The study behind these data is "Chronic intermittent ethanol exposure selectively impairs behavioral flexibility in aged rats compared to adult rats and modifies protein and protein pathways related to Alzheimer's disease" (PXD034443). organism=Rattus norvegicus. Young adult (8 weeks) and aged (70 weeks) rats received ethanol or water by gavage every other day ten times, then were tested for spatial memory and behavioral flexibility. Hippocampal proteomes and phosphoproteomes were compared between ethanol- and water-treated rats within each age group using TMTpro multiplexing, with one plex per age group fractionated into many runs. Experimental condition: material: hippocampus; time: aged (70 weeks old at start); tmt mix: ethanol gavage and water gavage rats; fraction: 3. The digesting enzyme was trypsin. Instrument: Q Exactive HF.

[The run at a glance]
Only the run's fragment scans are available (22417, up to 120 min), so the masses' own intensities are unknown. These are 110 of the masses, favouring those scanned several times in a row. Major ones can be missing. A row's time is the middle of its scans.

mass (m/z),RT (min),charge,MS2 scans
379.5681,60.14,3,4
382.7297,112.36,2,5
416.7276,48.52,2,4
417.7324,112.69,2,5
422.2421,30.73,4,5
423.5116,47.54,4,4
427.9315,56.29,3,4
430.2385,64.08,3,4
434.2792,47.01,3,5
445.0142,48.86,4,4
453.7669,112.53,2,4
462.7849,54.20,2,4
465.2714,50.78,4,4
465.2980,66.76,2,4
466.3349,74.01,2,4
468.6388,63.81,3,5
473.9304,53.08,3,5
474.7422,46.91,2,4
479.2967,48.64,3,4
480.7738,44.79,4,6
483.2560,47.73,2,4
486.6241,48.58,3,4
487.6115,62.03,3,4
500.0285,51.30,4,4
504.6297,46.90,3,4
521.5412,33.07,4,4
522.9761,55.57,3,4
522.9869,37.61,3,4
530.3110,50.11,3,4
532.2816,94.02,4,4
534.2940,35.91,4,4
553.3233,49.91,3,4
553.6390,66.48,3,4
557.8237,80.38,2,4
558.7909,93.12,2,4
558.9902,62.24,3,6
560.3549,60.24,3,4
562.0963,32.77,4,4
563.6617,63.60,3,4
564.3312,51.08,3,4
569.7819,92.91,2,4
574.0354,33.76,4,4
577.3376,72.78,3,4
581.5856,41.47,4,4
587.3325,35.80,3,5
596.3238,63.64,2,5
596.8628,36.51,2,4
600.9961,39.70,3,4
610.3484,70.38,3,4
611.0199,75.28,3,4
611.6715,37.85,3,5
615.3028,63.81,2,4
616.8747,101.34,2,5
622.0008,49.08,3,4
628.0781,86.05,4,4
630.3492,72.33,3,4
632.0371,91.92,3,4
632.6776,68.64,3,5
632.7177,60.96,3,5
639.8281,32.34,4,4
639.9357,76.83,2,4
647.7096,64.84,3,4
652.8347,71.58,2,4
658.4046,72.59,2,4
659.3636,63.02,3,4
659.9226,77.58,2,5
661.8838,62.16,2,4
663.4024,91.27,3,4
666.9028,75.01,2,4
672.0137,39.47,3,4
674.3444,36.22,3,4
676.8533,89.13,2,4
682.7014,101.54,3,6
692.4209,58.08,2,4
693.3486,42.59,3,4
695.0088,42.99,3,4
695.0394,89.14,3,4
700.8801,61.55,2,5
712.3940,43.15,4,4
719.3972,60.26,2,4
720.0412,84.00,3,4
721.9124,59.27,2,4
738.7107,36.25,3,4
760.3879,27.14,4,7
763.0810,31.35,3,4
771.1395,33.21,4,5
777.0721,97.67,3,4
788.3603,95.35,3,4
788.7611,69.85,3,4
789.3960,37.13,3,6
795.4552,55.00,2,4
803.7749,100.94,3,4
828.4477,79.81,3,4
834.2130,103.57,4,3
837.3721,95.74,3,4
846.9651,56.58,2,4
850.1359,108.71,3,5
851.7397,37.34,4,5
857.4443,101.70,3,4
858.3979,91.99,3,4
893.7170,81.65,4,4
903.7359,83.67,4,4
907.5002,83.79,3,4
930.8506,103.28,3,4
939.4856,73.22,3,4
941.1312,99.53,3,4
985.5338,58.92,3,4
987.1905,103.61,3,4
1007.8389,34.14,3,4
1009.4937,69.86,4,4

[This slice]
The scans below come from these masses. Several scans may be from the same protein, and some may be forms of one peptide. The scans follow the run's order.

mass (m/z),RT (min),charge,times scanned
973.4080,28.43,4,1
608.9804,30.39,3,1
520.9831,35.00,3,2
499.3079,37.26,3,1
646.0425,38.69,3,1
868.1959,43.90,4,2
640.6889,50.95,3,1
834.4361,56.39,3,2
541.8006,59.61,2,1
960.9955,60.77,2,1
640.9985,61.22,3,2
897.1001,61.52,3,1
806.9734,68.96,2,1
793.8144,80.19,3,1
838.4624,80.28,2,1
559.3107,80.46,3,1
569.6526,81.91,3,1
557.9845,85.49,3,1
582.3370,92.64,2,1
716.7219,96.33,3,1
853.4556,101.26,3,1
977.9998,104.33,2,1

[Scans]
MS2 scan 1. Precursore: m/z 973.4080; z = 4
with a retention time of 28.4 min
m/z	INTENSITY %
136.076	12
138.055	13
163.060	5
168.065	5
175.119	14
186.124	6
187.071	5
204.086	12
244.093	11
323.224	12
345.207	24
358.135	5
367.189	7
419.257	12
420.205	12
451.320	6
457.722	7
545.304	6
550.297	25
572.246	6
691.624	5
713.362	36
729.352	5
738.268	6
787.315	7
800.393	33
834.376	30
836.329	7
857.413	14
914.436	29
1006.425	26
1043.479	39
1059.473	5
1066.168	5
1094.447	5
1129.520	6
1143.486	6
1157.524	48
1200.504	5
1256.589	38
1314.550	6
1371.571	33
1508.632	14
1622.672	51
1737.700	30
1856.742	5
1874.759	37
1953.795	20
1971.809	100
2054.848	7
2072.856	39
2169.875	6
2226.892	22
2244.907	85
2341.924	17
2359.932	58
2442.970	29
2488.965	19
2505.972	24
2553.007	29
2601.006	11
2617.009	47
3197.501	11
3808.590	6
Ions assigned: 175.119: y1 | 545.304: y4 | 834.376: y6 | 1006.425: y8 | 1143.486: y9 | 572.246: y9²⁺ | 1200.504: y10 | 1314.550: y12 | 1371.571: y13 | 1508.632: y14 | 1622.672: y16 | 1737.700: y17 | 1874.759: y18 | 1971.809: y19 | 2072.856: y20 | 691.624: y20³⁺ | 1094.447: y21²⁺ | 2244.907: y22 | 2359.932: y23 | 787.315: y23³⁺ | 836.329: y24³⁺ | 419.257: b1 | 550.297: b2 | 713.362: b3 | 800.393: b4 | 857.413: b5 | 914.436: b6 | 1043.479: b7 | 1157.524: b8 | 1256.589: b9 | 1856.742: y18-H2O | 1953.795: y19-H2O | 2054.848: y20-H2O | 2169.875: y21-H2O | 2226.892: y22-H2O | 2341.924: y23-H2O | 2442.970: y24-CH4SO | 2488.965: y24-H2O | 2617.009: y25-H2O | 1129.520: a8 | 187.071: int GE | 244.093: int EN | 358.135: int GGEN | 136.076: imm. Y
Likeliest peptide: [+304.2071]-NMYSGGENVQM[+15.9949]N[+0.9840]GDTPHDGGHGGGGHGDC[+57.0215]EELQR
Assignment confidence: 90%
From: Electrogenic sodium bicarbonate cotransporter 1 (Slc4a4, Q9JI66)

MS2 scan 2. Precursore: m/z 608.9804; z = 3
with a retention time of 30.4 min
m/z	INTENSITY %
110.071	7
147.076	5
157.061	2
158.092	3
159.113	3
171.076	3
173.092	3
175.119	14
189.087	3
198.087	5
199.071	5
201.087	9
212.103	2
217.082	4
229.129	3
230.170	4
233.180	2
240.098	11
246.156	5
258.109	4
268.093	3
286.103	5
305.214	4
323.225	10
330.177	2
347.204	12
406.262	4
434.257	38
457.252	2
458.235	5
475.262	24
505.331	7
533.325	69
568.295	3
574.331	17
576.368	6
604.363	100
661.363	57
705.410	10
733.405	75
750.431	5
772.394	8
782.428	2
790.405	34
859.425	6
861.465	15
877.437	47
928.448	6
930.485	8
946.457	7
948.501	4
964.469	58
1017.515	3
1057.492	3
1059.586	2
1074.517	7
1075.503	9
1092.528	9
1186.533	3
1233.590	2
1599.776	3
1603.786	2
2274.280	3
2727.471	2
Ions assigned: 175.119: y1 | 246.156: y2 | 347.204: y3 | 475.262: y4 | 574.331: y5 | 661.363: y6 | 790.405: y7 | 877.437: y8 | 964.469: y9 | 1092.528: y10 | 434.257: b1 | 533.325: b2 | 604.363: b3 | 733.405: b4 | 861.465: b5 | 948.501: b6 | 158.092: y1-NH3 | 229.129: y2-NH3 | 330.177: y3-NH3 | 457.252: y4-H2O | 458.235: y4-NH3 | 772.394: y7-H2O | 859.425: y8-H2O | 946.457: y9-H2O | 1074.517: y10-H2O | 1075.503: y10-NH3 | 930.485: b6-H2O | 1017.515: b7-H2O | 1233.590: b9-H2O | 406.262: a1 | 505.331: a2 | 576.368: a3 | 705.410: a4 | 173.092: int TA | 189.087: int SE-CO | 199.071: int SE-H2O | 201.087: int AE | 217.082: int SE | 240.098: int EQ-H2O | 258.109: int EQ | 305.214: whole tag
Likeliest peptide: [+304.2071]-EVAEQSSESVQTAR
Assignment confidence: 99%
From: Epsin 2 (Epn2, F1LQ45)

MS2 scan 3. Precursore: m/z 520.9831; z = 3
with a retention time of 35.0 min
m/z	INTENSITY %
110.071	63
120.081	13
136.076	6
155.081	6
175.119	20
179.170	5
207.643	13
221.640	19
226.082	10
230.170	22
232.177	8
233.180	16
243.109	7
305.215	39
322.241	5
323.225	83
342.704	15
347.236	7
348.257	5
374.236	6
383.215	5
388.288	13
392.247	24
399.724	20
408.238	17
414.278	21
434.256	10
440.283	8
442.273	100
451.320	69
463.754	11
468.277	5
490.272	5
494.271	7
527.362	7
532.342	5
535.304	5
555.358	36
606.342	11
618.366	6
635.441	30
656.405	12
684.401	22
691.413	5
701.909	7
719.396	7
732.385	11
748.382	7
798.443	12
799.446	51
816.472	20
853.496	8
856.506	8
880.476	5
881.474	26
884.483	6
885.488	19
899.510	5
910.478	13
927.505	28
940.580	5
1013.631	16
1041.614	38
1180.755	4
Ions assigned: 451.320: y1 | 635.441: y3 | 442.273: b1 | 221.640: b1²⁺ | 555.358: b2 | 684.401: b3 | 342.704: b3²⁺ | 798.443: b4 | 399.724: b4²⁺ | 463.754: b5²⁺ | 414.278: a1 | 527.362: a2 | 656.405: a3 | 110.071: imm. H | 305.215: whole tag
Likeliest peptide: [+304.2071]-HLENQIAK[+304.2071]
Assignment confidence: 99%
From: RB1-inducible coiled-coil protein 1 (Rb1cc1, D3ZHK4)

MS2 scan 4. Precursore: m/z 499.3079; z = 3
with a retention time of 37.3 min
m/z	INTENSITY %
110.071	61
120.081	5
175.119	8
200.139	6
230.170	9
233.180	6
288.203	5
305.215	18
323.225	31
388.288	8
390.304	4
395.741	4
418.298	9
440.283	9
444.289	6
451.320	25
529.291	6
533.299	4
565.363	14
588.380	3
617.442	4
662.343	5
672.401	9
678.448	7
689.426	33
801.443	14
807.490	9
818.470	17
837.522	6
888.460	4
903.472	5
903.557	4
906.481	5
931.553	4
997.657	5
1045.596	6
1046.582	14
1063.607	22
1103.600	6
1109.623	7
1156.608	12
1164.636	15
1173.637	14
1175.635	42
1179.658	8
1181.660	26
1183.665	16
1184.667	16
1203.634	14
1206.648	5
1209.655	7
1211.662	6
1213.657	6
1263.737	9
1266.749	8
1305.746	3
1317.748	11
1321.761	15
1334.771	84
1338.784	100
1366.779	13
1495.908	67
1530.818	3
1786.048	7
Ions assigned: 451.320: y1 | 565.363: y2 | 678.448: y3 | 807.490: y4 | 689.426: b3 | 818.470: b4 | 931.553: b5 | 1045.596: b6 | 672.401: b3-NH3 | 801.443: b4-NH3 | 903.557: a5 | 1495.908: prec | 305.215: whole tag
Likeliest peptide: [+304.2071]-RIDEINK[+304.2071]
Assignment confidence: 99%
From: Structural maintenance of chromosomes protein 1A (Smc1a, Q9Z1M9)

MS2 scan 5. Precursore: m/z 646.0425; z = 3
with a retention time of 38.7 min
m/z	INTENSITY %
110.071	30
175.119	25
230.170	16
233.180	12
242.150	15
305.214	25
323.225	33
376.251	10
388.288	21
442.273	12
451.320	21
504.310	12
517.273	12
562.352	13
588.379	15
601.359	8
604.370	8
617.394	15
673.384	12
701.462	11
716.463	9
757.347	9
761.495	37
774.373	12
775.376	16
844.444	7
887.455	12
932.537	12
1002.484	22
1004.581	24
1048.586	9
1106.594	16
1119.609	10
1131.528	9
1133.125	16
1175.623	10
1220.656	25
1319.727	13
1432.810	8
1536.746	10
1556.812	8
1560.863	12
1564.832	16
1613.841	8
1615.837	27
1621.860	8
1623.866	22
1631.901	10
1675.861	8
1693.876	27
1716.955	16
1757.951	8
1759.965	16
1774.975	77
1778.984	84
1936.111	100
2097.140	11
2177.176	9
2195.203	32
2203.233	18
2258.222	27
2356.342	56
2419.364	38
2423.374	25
Ions assigned: 175.119: y1 | 761.495: y4 | 1004.581: y6 | 1119.609: y7 | 1220.656: y8 | 1319.727: y9 | 1432.810: y10 | 1560.863: y11 | 376.251: b1 | 504.310: b2 | 617.394: b3 | 716.463: b4 | 932.537: b6 | 1175.623: b8 | 1936.111: prec | 305.214: whole tag
Likeliest peptide: [+304.2071]-AQLVTDQDGK[+304.2071]PR
Assignment confidence: 99%
From: Ubiquitin carboxyl-terminal hydrolase 8 (Usp8, D3ZN39)

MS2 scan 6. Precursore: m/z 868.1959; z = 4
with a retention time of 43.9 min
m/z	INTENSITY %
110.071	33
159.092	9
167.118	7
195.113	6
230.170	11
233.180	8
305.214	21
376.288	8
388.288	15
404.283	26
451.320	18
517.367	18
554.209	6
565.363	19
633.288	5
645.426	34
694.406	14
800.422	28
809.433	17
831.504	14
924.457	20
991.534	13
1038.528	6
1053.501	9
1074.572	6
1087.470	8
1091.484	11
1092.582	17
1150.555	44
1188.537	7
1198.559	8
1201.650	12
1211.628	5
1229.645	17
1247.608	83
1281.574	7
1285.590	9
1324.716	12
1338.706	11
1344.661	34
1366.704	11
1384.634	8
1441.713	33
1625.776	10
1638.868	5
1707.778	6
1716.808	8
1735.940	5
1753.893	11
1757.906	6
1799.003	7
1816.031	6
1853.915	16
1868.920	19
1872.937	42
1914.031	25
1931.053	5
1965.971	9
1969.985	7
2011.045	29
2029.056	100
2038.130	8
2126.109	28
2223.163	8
Ions assigned: 451.320: y1 | 565.363: y2 | 694.406: y3 | 809.433: y4 | 924.457: y5 | 1053.501: y6 | 1150.555: y7 | 1247.608: y8 | 1344.661: y9 | 1441.713: y10 | 404.283: b1 | 517.367: b2 | 645.426: b3 | 831.504: b4 | 991.534: b5 | 1092.582: b6 | 1229.645: b7 | 1366.704: b8 | 1799.003: b9 | 1914.031: b10 | 2029.056: b11 | 2126.109: b12 | 2223.163: b13 | 1074.572: b6-H2O | 1211.628: b7-H2O | 2011.045: b11-H2O | 376.288: a1 | 1201.650: a7 | 1338.706: a8 | 167.118: int PP-CO | 195.113: int PP | 554.209: int PPEDD | 633.288: int PPPPED | 800.422: int HK[+304.2071]DD | 110.071: imm. H | 159.092: imm. W | 305.214: whole tag
Likeliest peptide: [+304.2071]-VIQWC[+57.0215]THHK[+304.2071]DDPPPPEDDENK[+304.2071]
Assignment confidence: 99%
From: S-phase kinase-associated protein 1 (Skp1, Q6PEC4)

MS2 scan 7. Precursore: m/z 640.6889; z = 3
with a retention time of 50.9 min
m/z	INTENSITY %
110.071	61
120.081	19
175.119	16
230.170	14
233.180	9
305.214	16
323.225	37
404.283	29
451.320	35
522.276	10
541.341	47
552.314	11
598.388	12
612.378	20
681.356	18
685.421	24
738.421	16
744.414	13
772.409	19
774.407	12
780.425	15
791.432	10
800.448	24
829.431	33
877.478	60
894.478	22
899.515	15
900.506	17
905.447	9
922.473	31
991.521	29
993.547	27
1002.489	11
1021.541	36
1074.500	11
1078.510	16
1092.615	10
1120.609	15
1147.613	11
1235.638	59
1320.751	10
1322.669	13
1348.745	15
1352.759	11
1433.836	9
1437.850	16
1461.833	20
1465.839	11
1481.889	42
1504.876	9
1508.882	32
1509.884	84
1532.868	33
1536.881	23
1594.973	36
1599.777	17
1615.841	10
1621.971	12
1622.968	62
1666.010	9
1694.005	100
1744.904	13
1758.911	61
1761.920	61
Ions assigned: 451.320: y1 | 598.388: y2 | 685.421: y3 | 800.448: y4 | 899.515: y5 | 791.432: b4 | 922.473: b5 | 1021.541: b6 | 1120.609: b7 | 1235.638: b8 | 1322.669: b9 | 774.407: b4-NH3 | 905.447: b5-NH3 | 894.478: a5 | 993.547: a6 | 1092.615: a7 | 120.081: imm. F | 305.214: whole tag
Likeliest peptide: [+304.2071]-RDSQMVVDSFK[+304.2071]
Assignment confidence: 99%
From: Formin-binding protein 1-like (Fnbp1l, Q2HWF0)

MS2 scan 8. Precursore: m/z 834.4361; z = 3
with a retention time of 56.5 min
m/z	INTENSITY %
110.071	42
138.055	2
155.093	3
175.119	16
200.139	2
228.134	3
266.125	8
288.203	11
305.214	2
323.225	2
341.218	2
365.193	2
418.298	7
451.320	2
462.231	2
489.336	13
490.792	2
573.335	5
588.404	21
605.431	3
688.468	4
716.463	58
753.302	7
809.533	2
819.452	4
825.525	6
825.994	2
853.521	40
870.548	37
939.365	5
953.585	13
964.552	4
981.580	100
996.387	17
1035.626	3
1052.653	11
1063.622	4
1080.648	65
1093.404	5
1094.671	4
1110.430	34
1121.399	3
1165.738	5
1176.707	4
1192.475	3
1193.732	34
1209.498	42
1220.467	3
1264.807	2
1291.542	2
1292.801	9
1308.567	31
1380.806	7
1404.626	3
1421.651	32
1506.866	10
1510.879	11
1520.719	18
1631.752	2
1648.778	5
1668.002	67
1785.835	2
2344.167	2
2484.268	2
Ions assigned: 175.119: y1 | 462.231: y4 | 753.302: y6 | 939.365: y8 | 996.387: y9 | 1110.430: y10 | 1209.498: y11 | 1308.567: y12 | 1421.651: y13 | 1520.719: y14 | 1648.778: y15 | 1785.835: y16 | 418.298: b1 | 489.336: b2 | 588.404: b3 | 716.463: b4 | 853.521: b5 | 981.580: b6 | 1080.648: b7 | 1193.732: b8 | 1292.801: b9 | 1093.404: y10-NH3 | 1192.475: y11-NH3 | 1291.542: y12-NH3 | 1404.626: y13-NH3 | 1631.752: y15-NH3 | 964.552: b6-NH3 | 1063.622: b7-NH3 | 1176.707: b8-NH3 | 688.468: a4 | 825.525: a5 | 953.585: a6 | 1052.653: a7 | 1165.738: a8 | 1264.807: a9 | 200.139: int VQ-CO | 228.134: int VQ | 266.125: int QH | 341.218: int QVL | 365.193: int VQH | 110.071: imm. H | 305.214: whole tag
Likeliest peptide: [+304.2071]-IAVQHQVLVVNGGEC[+57.0215]MTADR
Assignment confidence: 99%
From: RB1-inducible coiled-coil protein 1 (Rb1cc1, D3ZHK4)

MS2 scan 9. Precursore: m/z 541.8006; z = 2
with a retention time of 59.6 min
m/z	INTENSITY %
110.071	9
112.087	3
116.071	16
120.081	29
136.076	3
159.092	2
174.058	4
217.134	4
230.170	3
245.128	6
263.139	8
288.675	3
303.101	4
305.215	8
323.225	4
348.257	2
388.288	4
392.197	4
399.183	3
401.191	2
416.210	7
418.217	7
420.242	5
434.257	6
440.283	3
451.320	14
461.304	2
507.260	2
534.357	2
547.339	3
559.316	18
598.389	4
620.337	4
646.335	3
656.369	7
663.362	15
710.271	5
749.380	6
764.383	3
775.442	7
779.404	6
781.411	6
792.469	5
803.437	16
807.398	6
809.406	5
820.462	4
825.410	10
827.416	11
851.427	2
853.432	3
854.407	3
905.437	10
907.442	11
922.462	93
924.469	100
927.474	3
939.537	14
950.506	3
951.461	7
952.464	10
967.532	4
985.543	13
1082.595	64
Ions assigned: none made
Likeliest peptide: no peptide assigned

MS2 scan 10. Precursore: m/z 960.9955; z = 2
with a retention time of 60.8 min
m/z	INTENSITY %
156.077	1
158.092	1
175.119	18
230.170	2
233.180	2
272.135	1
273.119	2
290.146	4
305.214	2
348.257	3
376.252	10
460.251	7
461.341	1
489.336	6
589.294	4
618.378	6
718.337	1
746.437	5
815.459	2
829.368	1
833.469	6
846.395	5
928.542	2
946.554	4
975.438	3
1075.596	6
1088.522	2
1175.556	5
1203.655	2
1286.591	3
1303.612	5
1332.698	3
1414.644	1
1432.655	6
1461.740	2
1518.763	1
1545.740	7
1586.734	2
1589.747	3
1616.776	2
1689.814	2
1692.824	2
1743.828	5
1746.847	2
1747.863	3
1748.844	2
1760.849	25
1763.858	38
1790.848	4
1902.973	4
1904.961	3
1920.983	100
Ions assigned: 175.119: y1 | 290.146: y2 | 460.251: y4 | 589.294: y5 | 718.337: y6 | 846.395: y7 | 975.438: y8 | 1088.522: y9 | 1175.556: y10 | 1303.612: y11 | 1432.655: y12 | 1545.740: y13 | 376.252: b1 | 489.336: b2 | 618.378: b3 | 746.437: b4 | 833.469: b5 | 946.554: b6 | 1075.596: b7 | 1203.655: b8 | 1332.698: b9 | 1461.740: b10 | 1518.763: b11 | 158.092: y1-NH3 | 272.135: y2-H2O | 273.119: y2-NH3 | 829.368: y7-NH3 | 1286.591: y11-NH3 | 1414.644: y12-H2O | 815.459: b5-H2O | 928.542: b6-H2O | 348.257: a1 | 461.341: a2 | 1920.983: prec | 305.214: whole tag
Likeliest peptide: [+304.2071]-AIEQSIEQEEGLN[+0.9840]R
Assignment confidence: 99%
From: Syntaxin-1B (Stx1b, P61265)

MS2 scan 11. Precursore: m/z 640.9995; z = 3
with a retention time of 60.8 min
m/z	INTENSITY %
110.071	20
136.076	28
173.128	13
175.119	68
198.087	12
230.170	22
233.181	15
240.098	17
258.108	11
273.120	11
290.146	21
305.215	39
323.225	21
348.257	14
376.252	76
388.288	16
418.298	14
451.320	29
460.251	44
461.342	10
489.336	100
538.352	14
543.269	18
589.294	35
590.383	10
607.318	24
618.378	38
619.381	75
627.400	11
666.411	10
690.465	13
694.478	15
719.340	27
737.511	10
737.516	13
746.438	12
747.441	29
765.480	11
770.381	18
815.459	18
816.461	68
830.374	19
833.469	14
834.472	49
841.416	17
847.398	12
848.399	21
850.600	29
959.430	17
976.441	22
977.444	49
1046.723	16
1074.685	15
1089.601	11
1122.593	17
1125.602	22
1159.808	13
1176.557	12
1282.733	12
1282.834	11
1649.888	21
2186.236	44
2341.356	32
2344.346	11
Same neutral mass as scan 10, in a different charge state and at about the same time. Shared peaks include that scan's b2, b3, b4, b5, y1, y2, y4 and y5.
Ions assigned: 175.119: y1 | 290.146: y2 | 460.251: y4 | 589.294: y5 | 376.252: b1 | 489.336: b2 | 618.378: b3 | 746.438: b4 | 833.469: b5 | 273.120: y2-NH3 | 815.459: b5-H2O | 348.257: a1 | 461.342: a2 | 590.383: a3 | 305.215: whole tag
Likeliest peptide: [+304.2071]-AIEQSIEQEEGLN[+0.9840]R
Assignment confidence: 99%
From: Syntaxin-1B (Stx1b, P61265)

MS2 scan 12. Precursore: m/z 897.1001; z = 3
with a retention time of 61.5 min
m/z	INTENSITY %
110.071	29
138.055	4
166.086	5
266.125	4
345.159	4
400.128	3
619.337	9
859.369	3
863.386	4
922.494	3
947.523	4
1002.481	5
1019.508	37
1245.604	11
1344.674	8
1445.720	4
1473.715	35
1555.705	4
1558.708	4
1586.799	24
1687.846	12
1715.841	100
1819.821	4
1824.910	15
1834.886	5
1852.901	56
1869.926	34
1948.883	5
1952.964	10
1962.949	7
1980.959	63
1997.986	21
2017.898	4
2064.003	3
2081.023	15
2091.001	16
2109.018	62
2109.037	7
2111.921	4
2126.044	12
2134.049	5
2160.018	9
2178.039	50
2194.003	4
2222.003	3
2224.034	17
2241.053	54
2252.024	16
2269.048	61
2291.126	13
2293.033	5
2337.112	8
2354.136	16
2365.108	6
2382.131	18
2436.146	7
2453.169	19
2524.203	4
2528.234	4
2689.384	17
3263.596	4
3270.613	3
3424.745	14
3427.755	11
Ions assigned: 166.086: y1 | 619.337: b3 | 1019.508: b6 | 1245.604: b8 | 1344.674: b9 | 1473.715: b10 | 1586.799: b11 | 1715.841: b12 | 1852.901: b13 | 1980.959: b14 | 2109.018: b15 | 2269.048: b16 | 2382.131: b17 | 2453.169: b18 | 2524.203: b19 | 1002.481: b6-NH3 | 1834.886: b13-H2O | 1962.949: b14-H2O | 2091.001: b15-H2O | 2252.024: b16-NH3 | 2365.108: b17-NH3 | 2436.146: b18-NH3 | 1445.720: a10 | 1687.846: a12 | 1824.910: a13 | 1952.964: a14 | 2081.023: a15 | 2241.053: a16 | 2354.136: a17 | 266.125: int HQ | 345.159: int C[+57.0215]LA | 110.071: imm. H
Likeliest peptide: [+304.2071]-QGEERDPEVELEHQQC[+57.0215]LAAF
Assignment confidence: 99%
From: N-alpha-acetyltransferase 35, NatC auxiliary subunit (Naa35, Q6DKG0)

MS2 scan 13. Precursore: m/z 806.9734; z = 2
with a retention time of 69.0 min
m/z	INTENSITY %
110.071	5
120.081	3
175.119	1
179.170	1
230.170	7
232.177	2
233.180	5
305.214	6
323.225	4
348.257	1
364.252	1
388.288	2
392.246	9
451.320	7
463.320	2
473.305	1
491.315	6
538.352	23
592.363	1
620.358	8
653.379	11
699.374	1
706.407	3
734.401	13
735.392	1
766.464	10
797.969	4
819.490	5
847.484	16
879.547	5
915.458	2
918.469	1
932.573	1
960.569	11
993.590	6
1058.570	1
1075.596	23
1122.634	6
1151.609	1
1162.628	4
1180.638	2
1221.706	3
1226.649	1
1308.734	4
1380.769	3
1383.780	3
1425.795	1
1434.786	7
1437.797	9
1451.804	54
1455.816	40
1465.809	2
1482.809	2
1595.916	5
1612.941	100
Ions assigned: 451.320: y1 | 538.352: y2 | 653.379: y3 | 766.464: y4 | 879.547: y5 | 993.590: y6 | 1122.634: y7 | 1221.706: y8 | 392.246: b1 | 491.315: b2 | 620.358: b3 | 734.401: b4 | 847.484: b5 | 960.569: b6 | 1075.596: b7 | 1162.628: b8 | 473.305: b2-H2O | 1058.570: b7-NH3 | 364.252: a1 | 463.320: a2 | 592.363: a3 | 706.407: a4 | 819.490: a5 | 932.573: a6 | 797.969: prec-H2O²⁺ | 1612.941: prec | 305.214: whole tag
Likeliest peptide: [+304.2071]-SVENLLDSK[+304.2071]
Assignment confidence: 99%
From: Ubiquitin carboxyl-terminal hydrolase 8 (Usp8, D3ZN39)

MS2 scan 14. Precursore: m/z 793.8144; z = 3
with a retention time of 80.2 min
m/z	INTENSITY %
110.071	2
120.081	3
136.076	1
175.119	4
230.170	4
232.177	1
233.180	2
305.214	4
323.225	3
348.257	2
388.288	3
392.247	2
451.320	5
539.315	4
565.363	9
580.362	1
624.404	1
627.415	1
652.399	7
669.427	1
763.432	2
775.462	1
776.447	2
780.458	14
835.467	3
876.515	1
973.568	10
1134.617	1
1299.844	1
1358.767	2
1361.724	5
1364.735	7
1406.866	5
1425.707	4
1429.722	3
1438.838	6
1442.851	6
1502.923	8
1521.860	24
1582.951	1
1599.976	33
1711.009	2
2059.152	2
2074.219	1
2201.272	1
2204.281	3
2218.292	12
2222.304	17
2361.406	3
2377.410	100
Ions assigned: 175.119: y1 | 763.432: y7 | 876.515: y8 | 973.568: y9 | 1502.923: y11 | 1599.976: y12 | 392.247: b1 | 539.315: b2 | 652.399: b3 | 780.458: b4 | 1406.866: b7 | 1582.951: y12-NH3 | 1711.009: y13-NH3 | 2074.219: b14-H2O | 624.404: a3 | 627.415: int PPK[+304.2071] | 120.081: imm. F | 305.214: whole tag
Likeliest peptide: [+304.2071]-SFLQPPK[+304.2071]PLSSLSTLR
Assignment confidence: 99%
From: SLAIN motif family, member 1 (Slain1, A0A8I5ZRS3)

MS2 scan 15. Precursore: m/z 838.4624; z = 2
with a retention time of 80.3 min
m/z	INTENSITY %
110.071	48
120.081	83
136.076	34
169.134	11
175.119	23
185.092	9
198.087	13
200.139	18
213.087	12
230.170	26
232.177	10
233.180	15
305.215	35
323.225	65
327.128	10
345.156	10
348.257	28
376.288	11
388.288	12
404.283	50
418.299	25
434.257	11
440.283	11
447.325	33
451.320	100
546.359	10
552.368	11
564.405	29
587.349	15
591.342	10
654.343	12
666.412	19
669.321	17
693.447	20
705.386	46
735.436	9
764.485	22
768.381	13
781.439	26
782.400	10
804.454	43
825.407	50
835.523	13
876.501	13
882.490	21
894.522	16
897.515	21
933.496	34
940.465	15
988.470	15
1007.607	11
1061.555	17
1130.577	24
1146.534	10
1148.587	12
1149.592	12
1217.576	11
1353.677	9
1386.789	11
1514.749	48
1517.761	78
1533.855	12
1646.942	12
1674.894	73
Ions assigned: 451.320: y1 | 666.412: y4 | 781.439: y5 | 894.522: y6 | 1007.607: y7 | 404.283: b1 | 669.321: b3 | 782.400: b4 | 376.288: a1 | 305.215: whole tag
Likeliest peptide: [+304.2071]-VC[+47.9847]NLIDSGAK[+304.2071]
Assignment confidence: 90%
From: Methylmalonate-semialdehyde/malonate-semialdehyde dehydrogenase [acylating], mitochondrial (Aldh6a1, Q02253)

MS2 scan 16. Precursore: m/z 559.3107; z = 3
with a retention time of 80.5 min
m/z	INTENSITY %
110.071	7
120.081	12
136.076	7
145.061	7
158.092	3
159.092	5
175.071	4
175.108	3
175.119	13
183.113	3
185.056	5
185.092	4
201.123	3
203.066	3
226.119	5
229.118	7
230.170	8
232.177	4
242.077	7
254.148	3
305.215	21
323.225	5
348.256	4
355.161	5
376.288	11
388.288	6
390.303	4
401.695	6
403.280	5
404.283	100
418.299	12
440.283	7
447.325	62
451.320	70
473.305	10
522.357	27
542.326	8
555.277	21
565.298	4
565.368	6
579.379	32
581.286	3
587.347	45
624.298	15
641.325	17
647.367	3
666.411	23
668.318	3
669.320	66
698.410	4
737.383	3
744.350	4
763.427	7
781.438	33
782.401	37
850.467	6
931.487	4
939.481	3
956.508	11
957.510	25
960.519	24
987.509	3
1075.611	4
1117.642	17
The same neutral mass as scan 15, in a different charge state and at about the same time. The peaks in common include that scan's b1, b3, b4, y1, y4 and y5.
Ions assigned: 451.320: y1 | 522.357: y2 | 579.379: y3 | 666.411: y4 | 781.438: y5 | 404.283: b1 | 555.277: b2 | 669.320: b3 | 782.401: b4 | 763.427: y5-H2O | 376.288: a1 | 641.325: a3 | 145.061: int SG | 175.071: int DS-CO | 185.056: int DS-H2O | 201.123: int ID-CO | 203.066: int DS | 229.118: int ID | 305.215: whole tag
Likeliest peptide: [+304.2071]-VC[+47.9847]NLIDSGAK[+304.2071]
Assignment confidence: 90%
From: Methylmalonate-semialdehyde/malonate-semialdehyde dehydrogenase [acylating], mitochondrial (Aldh6a1, Q02253)

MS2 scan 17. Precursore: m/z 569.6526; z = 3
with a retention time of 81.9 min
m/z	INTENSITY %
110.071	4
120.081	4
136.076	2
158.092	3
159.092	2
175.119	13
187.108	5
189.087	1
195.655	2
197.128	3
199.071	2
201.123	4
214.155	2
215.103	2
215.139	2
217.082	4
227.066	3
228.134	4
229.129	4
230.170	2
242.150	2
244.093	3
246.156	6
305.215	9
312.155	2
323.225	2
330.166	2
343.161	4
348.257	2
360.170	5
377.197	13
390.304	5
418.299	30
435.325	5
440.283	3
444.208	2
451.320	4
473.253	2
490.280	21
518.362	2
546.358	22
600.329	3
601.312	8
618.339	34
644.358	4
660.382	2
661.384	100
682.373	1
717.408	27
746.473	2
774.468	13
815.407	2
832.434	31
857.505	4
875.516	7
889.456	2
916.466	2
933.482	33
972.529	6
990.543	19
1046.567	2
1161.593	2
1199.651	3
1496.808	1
Ions assigned: 175.119: y1 | 246.156: y2 | 377.197: y3 | 490.280: y4 | 618.339: y5 | 717.408: y6 | 832.434: y7 | 933.482: y8 | 1046.567: y9 | 1161.593: y10 | 418.299: b1 | 546.358: b2 | 661.384: b3 | 774.468: b4 | 875.516: b5 | 990.543: b6 | 158.092: y1-NH3 | 229.129: y2-NH3 | 360.170: y3-NH3 | 473.253: y4-NH3 | 601.312: y5-NH3 | 815.407: y7-NH3 | 644.358: b3-NH3 | 857.505: b5-H2O | 972.529: b6-H2O | 1199.651: b8-H2O | 390.304: a1 | 518.362: a2 | 746.473: a4 | 187.108: int DV-CO | 189.087: int TD-CO | 197.128: int LT-H2O | 199.071: int TD-H2O | 214.155: int QI-CO | 215.103: int DV | 215.139: int LT | 217.082: int TD | 228.134: int VQ | 242.150: int QI | 244.093: int QD | 312.155: int DLT-H2O | 330.166: int DLT | 343.161: int DVQ | 444.208: int TDVQ | 305.215: whole tag
Likeliest peptide: [+304.2071]-LQDLTDVQIMAR
Assignment confidence: 99%
From: SLAIN motif family, member 1 (Slain1, A0A8I5ZRS3)

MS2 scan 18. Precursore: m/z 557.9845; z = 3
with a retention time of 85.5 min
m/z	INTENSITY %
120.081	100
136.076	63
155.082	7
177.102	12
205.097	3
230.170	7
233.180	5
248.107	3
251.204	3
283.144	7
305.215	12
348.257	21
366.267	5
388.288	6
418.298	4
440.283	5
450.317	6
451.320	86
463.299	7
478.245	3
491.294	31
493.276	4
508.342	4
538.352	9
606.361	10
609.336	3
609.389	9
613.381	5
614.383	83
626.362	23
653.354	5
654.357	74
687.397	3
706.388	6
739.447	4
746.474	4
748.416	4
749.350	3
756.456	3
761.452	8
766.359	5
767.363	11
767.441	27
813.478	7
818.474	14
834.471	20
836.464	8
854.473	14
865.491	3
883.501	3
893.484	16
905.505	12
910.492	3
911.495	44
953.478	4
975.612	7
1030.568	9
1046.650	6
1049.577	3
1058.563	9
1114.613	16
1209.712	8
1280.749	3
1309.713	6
Ions assigned: 451.320: y1 | 614.383: y2 | 761.452: y3 | 818.474: y4 | 905.505: y5 | 491.294: b1 | 654.357: b2 | 767.441: b3 | 854.473: b4 | 911.495: b5 | 1058.563: b6 | 836.464: b4-H2O | 893.484: b5-H2O | 463.299: a1 | 626.362: a2 | 739.447: a3 | 883.501: a5 | 1030.568: a6 | 177.102: int GF-CO | 205.097: int GF | 120.081: imm. F | 136.076: imm. Y | 305.215: whole tag
Likeliest peptide: [+304.2071]-WYLSGFYK[+304.2071]
Assignment confidence: 99%
From: Oxysterol-binding protein (Osbpl8, A0A0G2JXN8)

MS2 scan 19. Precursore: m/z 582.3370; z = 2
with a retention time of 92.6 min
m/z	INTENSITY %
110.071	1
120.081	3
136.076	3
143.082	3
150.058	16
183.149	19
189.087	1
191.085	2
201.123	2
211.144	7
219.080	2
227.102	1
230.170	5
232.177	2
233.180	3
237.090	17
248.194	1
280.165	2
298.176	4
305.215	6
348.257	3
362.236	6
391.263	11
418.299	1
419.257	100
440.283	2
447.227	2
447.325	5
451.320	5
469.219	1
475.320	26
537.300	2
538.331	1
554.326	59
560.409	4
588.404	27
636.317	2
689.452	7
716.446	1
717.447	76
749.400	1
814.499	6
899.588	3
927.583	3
Ions assigned: 150.058: y1 | 237.090: y2 | 447.227: y4 | 362.236: b1 | 475.320: b2 | 588.404: b3 | 717.447: b4 | 814.499: b5 | 927.583: b6 | 219.080: y2-H2O | 447.325: a2 | 560.409: a3 | 689.452: a4 | 899.588: a6 | 183.149: int PI-CO | 201.123: int IS | 211.144: int PI | 227.102: int EP | 280.165: int PIS-H2O | 298.176: int PIS | 305.215: whole tag
Likeliest peptide: [+304.2071]-GLIEPISM
Assignment confidence: 99%
From: Coronin (Coro2b, F1LMV9)

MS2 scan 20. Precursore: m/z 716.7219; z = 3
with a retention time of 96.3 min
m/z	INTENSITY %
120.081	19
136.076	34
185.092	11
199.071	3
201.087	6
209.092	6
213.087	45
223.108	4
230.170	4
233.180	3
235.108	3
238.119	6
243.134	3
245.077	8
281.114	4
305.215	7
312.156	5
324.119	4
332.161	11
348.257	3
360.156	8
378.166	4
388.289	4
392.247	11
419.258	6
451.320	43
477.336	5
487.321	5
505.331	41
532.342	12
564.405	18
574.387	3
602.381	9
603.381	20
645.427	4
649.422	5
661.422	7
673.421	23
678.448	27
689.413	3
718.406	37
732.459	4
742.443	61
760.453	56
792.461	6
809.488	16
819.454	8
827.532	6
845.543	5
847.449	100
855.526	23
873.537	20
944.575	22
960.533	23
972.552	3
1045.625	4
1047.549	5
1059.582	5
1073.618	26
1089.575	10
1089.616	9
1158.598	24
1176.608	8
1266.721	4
Ions assigned: 451.320: y1 | 564.405: y2 | 678.448: y3 | 809.488: y4 | 972.552: y5 | 1059.582: y6 | 419.258: b1 | 532.342: b2 | 603.381: b3 | 718.406: b4 | 847.449: b5 | 960.533: b6 | 1089.575: b7 | 1176.608: b8 | 661.422: y3-NH3 | 792.461: y4-NH3 | 1158.598: b8-H2O | 819.454: a5 | 243.134: int EI | 245.077: int DE | 136.076: imm. Y | 305.215: whole tag
Likeliest peptide: [+304.2071]-NLADEIESYMNLK[+304.2071]
Assignment confidence: 99%
From: DENN domain containing 4C (Dennd4c, A0ABK0L1E9)

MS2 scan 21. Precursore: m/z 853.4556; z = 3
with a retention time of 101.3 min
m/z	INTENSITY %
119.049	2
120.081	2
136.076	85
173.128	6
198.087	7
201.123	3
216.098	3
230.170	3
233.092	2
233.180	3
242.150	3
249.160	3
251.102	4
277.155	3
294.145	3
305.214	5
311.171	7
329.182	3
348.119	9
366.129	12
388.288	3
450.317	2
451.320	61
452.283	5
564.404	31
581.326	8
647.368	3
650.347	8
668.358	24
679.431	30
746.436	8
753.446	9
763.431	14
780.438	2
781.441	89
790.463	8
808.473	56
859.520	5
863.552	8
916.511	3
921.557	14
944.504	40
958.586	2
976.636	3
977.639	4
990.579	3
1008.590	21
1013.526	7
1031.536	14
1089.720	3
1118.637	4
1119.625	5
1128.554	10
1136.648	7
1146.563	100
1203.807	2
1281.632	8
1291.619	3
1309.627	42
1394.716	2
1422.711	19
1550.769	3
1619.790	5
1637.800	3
Ions assigned: 451.320: y1 | 564.404: y2 | 679.431: y3 | 808.473: y4 | 921.557: y5 | 1008.590: y6 | 1136.648: y7 | 452.283: b1 | 581.326: b2 | 668.358: b3 | 781.441: b4 | 944.504: b5 | 1031.536: b6 | 1146.563: b7 | 1309.627: b8 | 1422.711: b9 | 1550.769: b10 | 1637.800: b11 | 790.463: y4-H2O | 990.579: y6-H2O | 1118.637: y7-H2O | 1119.625: y7-NH3 | 650.347: b3-H2O | 763.431: b4-H2O | 1013.526: b6-H2O | 1128.554: b7-H2O | 1291.619: b8-H2O | 1619.790: b11-H2O | 753.446: a4 | 916.511: a5 | 1281.632: a8 | 1394.716: a9 | 173.128: int SI-CO | 198.087: int QS-H2O | 201.123: int SI | 216.098: int QS | 233.092: int YS-H2O | 242.150: int LQ | 249.160: int IY-CO | 251.102: int YS | 277.155: int IY | 311.171: int LQS-H2O | 329.182: int LQS | 348.119: int YSD-H2O | 366.129: int YSD | 120.081: imm. F | 136.076: imm. Y | 305.214: whole tag
Likeliest peptide: [+304.2071]-FESIYSDYLQSIEDIK[+304.2071]
Assignment confidence: 99%
From: RB1-inducible coiled-coil protein 1 (Rb1cc1, D3ZHK4)

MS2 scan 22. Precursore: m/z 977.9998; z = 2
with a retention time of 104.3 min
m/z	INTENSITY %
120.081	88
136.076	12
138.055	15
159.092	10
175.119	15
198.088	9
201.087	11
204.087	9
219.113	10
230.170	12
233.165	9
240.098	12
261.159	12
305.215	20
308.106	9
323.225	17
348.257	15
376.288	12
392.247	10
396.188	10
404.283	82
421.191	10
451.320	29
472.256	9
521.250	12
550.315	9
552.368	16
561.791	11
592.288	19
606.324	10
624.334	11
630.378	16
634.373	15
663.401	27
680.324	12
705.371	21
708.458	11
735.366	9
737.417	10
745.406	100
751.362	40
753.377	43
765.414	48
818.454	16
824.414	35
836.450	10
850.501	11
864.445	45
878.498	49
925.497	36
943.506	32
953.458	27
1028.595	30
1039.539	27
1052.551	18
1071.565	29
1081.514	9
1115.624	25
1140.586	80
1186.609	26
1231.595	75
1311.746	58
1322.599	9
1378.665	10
Ions assigned: 404.283: b1 | 630.378: b3 | 745.406: b4 | 943.506: b6 | 1071.565: b7 | 1231.595: b8 | 1378.665: b9 | 925.497: b6-H2O | 376.288: a1 | 421.191: int C[+57.0215]FL | 120.081: imm. F | 305.215: whole tag
Likeliest peptide: [+304.2071]-VPEDPTQC[+57.0215]FLLFAN
Assignment confidence: 99%
From: NADH-cytochrome b5 reductase 1 (Cyb5r1, Q5EB81)

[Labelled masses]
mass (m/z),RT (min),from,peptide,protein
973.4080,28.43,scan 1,[+304.2071]-NMYSGGENVQM[+15.9949]N[+0.9840]GDTPHDGGHGGGGHGDC[+57.0215]EELQR,Slc4a4
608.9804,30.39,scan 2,[+304.2071]-EVAEQSSESVQTAR,Epn2
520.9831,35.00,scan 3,[+304.2071]-HLENQIAK[+304.2071],Rb1cc1
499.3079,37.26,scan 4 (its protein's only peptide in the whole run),[+304.2071]-RIDEINK[+304.2071],Smc1a (rests on one peptide)
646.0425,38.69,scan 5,[+304.2071]-AQLVTDQDGK[+304.2071]PR,Usp8
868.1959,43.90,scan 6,[+304.2071]-VIQWC[+57.0215]THHK[+304.2071]DDPPPPEDDENK[+304.2071],Skp1
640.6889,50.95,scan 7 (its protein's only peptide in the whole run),[+304.2071]-RDSQMVVDSFK[+304.2071],Fnbp1l (rests on one peptide)
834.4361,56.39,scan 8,[+304.2071]-IAVQHQVLVVNGGEC[+57.0215]MTADR,Rb1cc1
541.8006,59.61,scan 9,unlabelled,-
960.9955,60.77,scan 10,[+304.2071]-AIEQSIEQEEGLN[+0.9840]R,Stx1b
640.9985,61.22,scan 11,[+304.2071]-AIEQSIEQEEGLN[+0.9840]R,Stx1b
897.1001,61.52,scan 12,[+304.2071]-QGEERDPEVELEHQQC[+57.0215]LAAF,Naa35
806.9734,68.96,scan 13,[+304.2071]-SVENLLDSK[+304.2071],Usp8
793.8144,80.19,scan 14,[+304.2071]-SFLQPPK[+304.2071]PLSSLSTLR,Slain1
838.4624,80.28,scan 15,[+304.2071]-VC[+47.9847]NLIDSGAK[+304.2071],Aldh6a1
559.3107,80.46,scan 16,[+304.2071]-VC[+47.9847]NLIDSGAK[+304.2071],Aldh6a1
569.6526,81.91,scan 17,[+304.2071]-LQDLTDVQIMAR,Slain1
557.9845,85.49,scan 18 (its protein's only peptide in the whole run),[+304.2071]-WYLSGFYK[+304.2071],Osbpl8 (rests on one peptide)
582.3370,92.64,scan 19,[+304.2071]-GLIEPISM,Coro2b
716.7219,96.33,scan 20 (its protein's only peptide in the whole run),[+304.2071]-NLADEIESYMNLK[+304.2071],Dennd4c (rests on one peptide)
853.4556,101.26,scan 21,[+304.2071]-FESIYSDYLQSIEDIK[+304.2071],Rb1cc1
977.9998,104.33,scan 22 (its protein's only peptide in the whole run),[+304.2071]-VPEDPTQC[+57.0215]FLLFAN,Cyb5r1 (rests on one peptide)

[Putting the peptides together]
- Scans 3, 8 and 21: 3 peptides of RB1-inducible coiled-coil protein 1 (Rb1cc1, D3ZHK4). These scans cover residues 38-57, 171-186 and 1262-1269 of its 1588 residues.
- Scans 5 and 13: 2 peptides of Ubiquitin carboxyl-terminal hydrolase 8 (Usp8, D3ZN39). These scans cover residues 153-161 and 362-373 of its 1081 residues.
- Scans 14 and 17: 2 peptides of SLAIN motif family, member 1 (Slain1, A0A8I5ZRS3). These scans cover residues 316-327 and 593-608 of its 617 residues.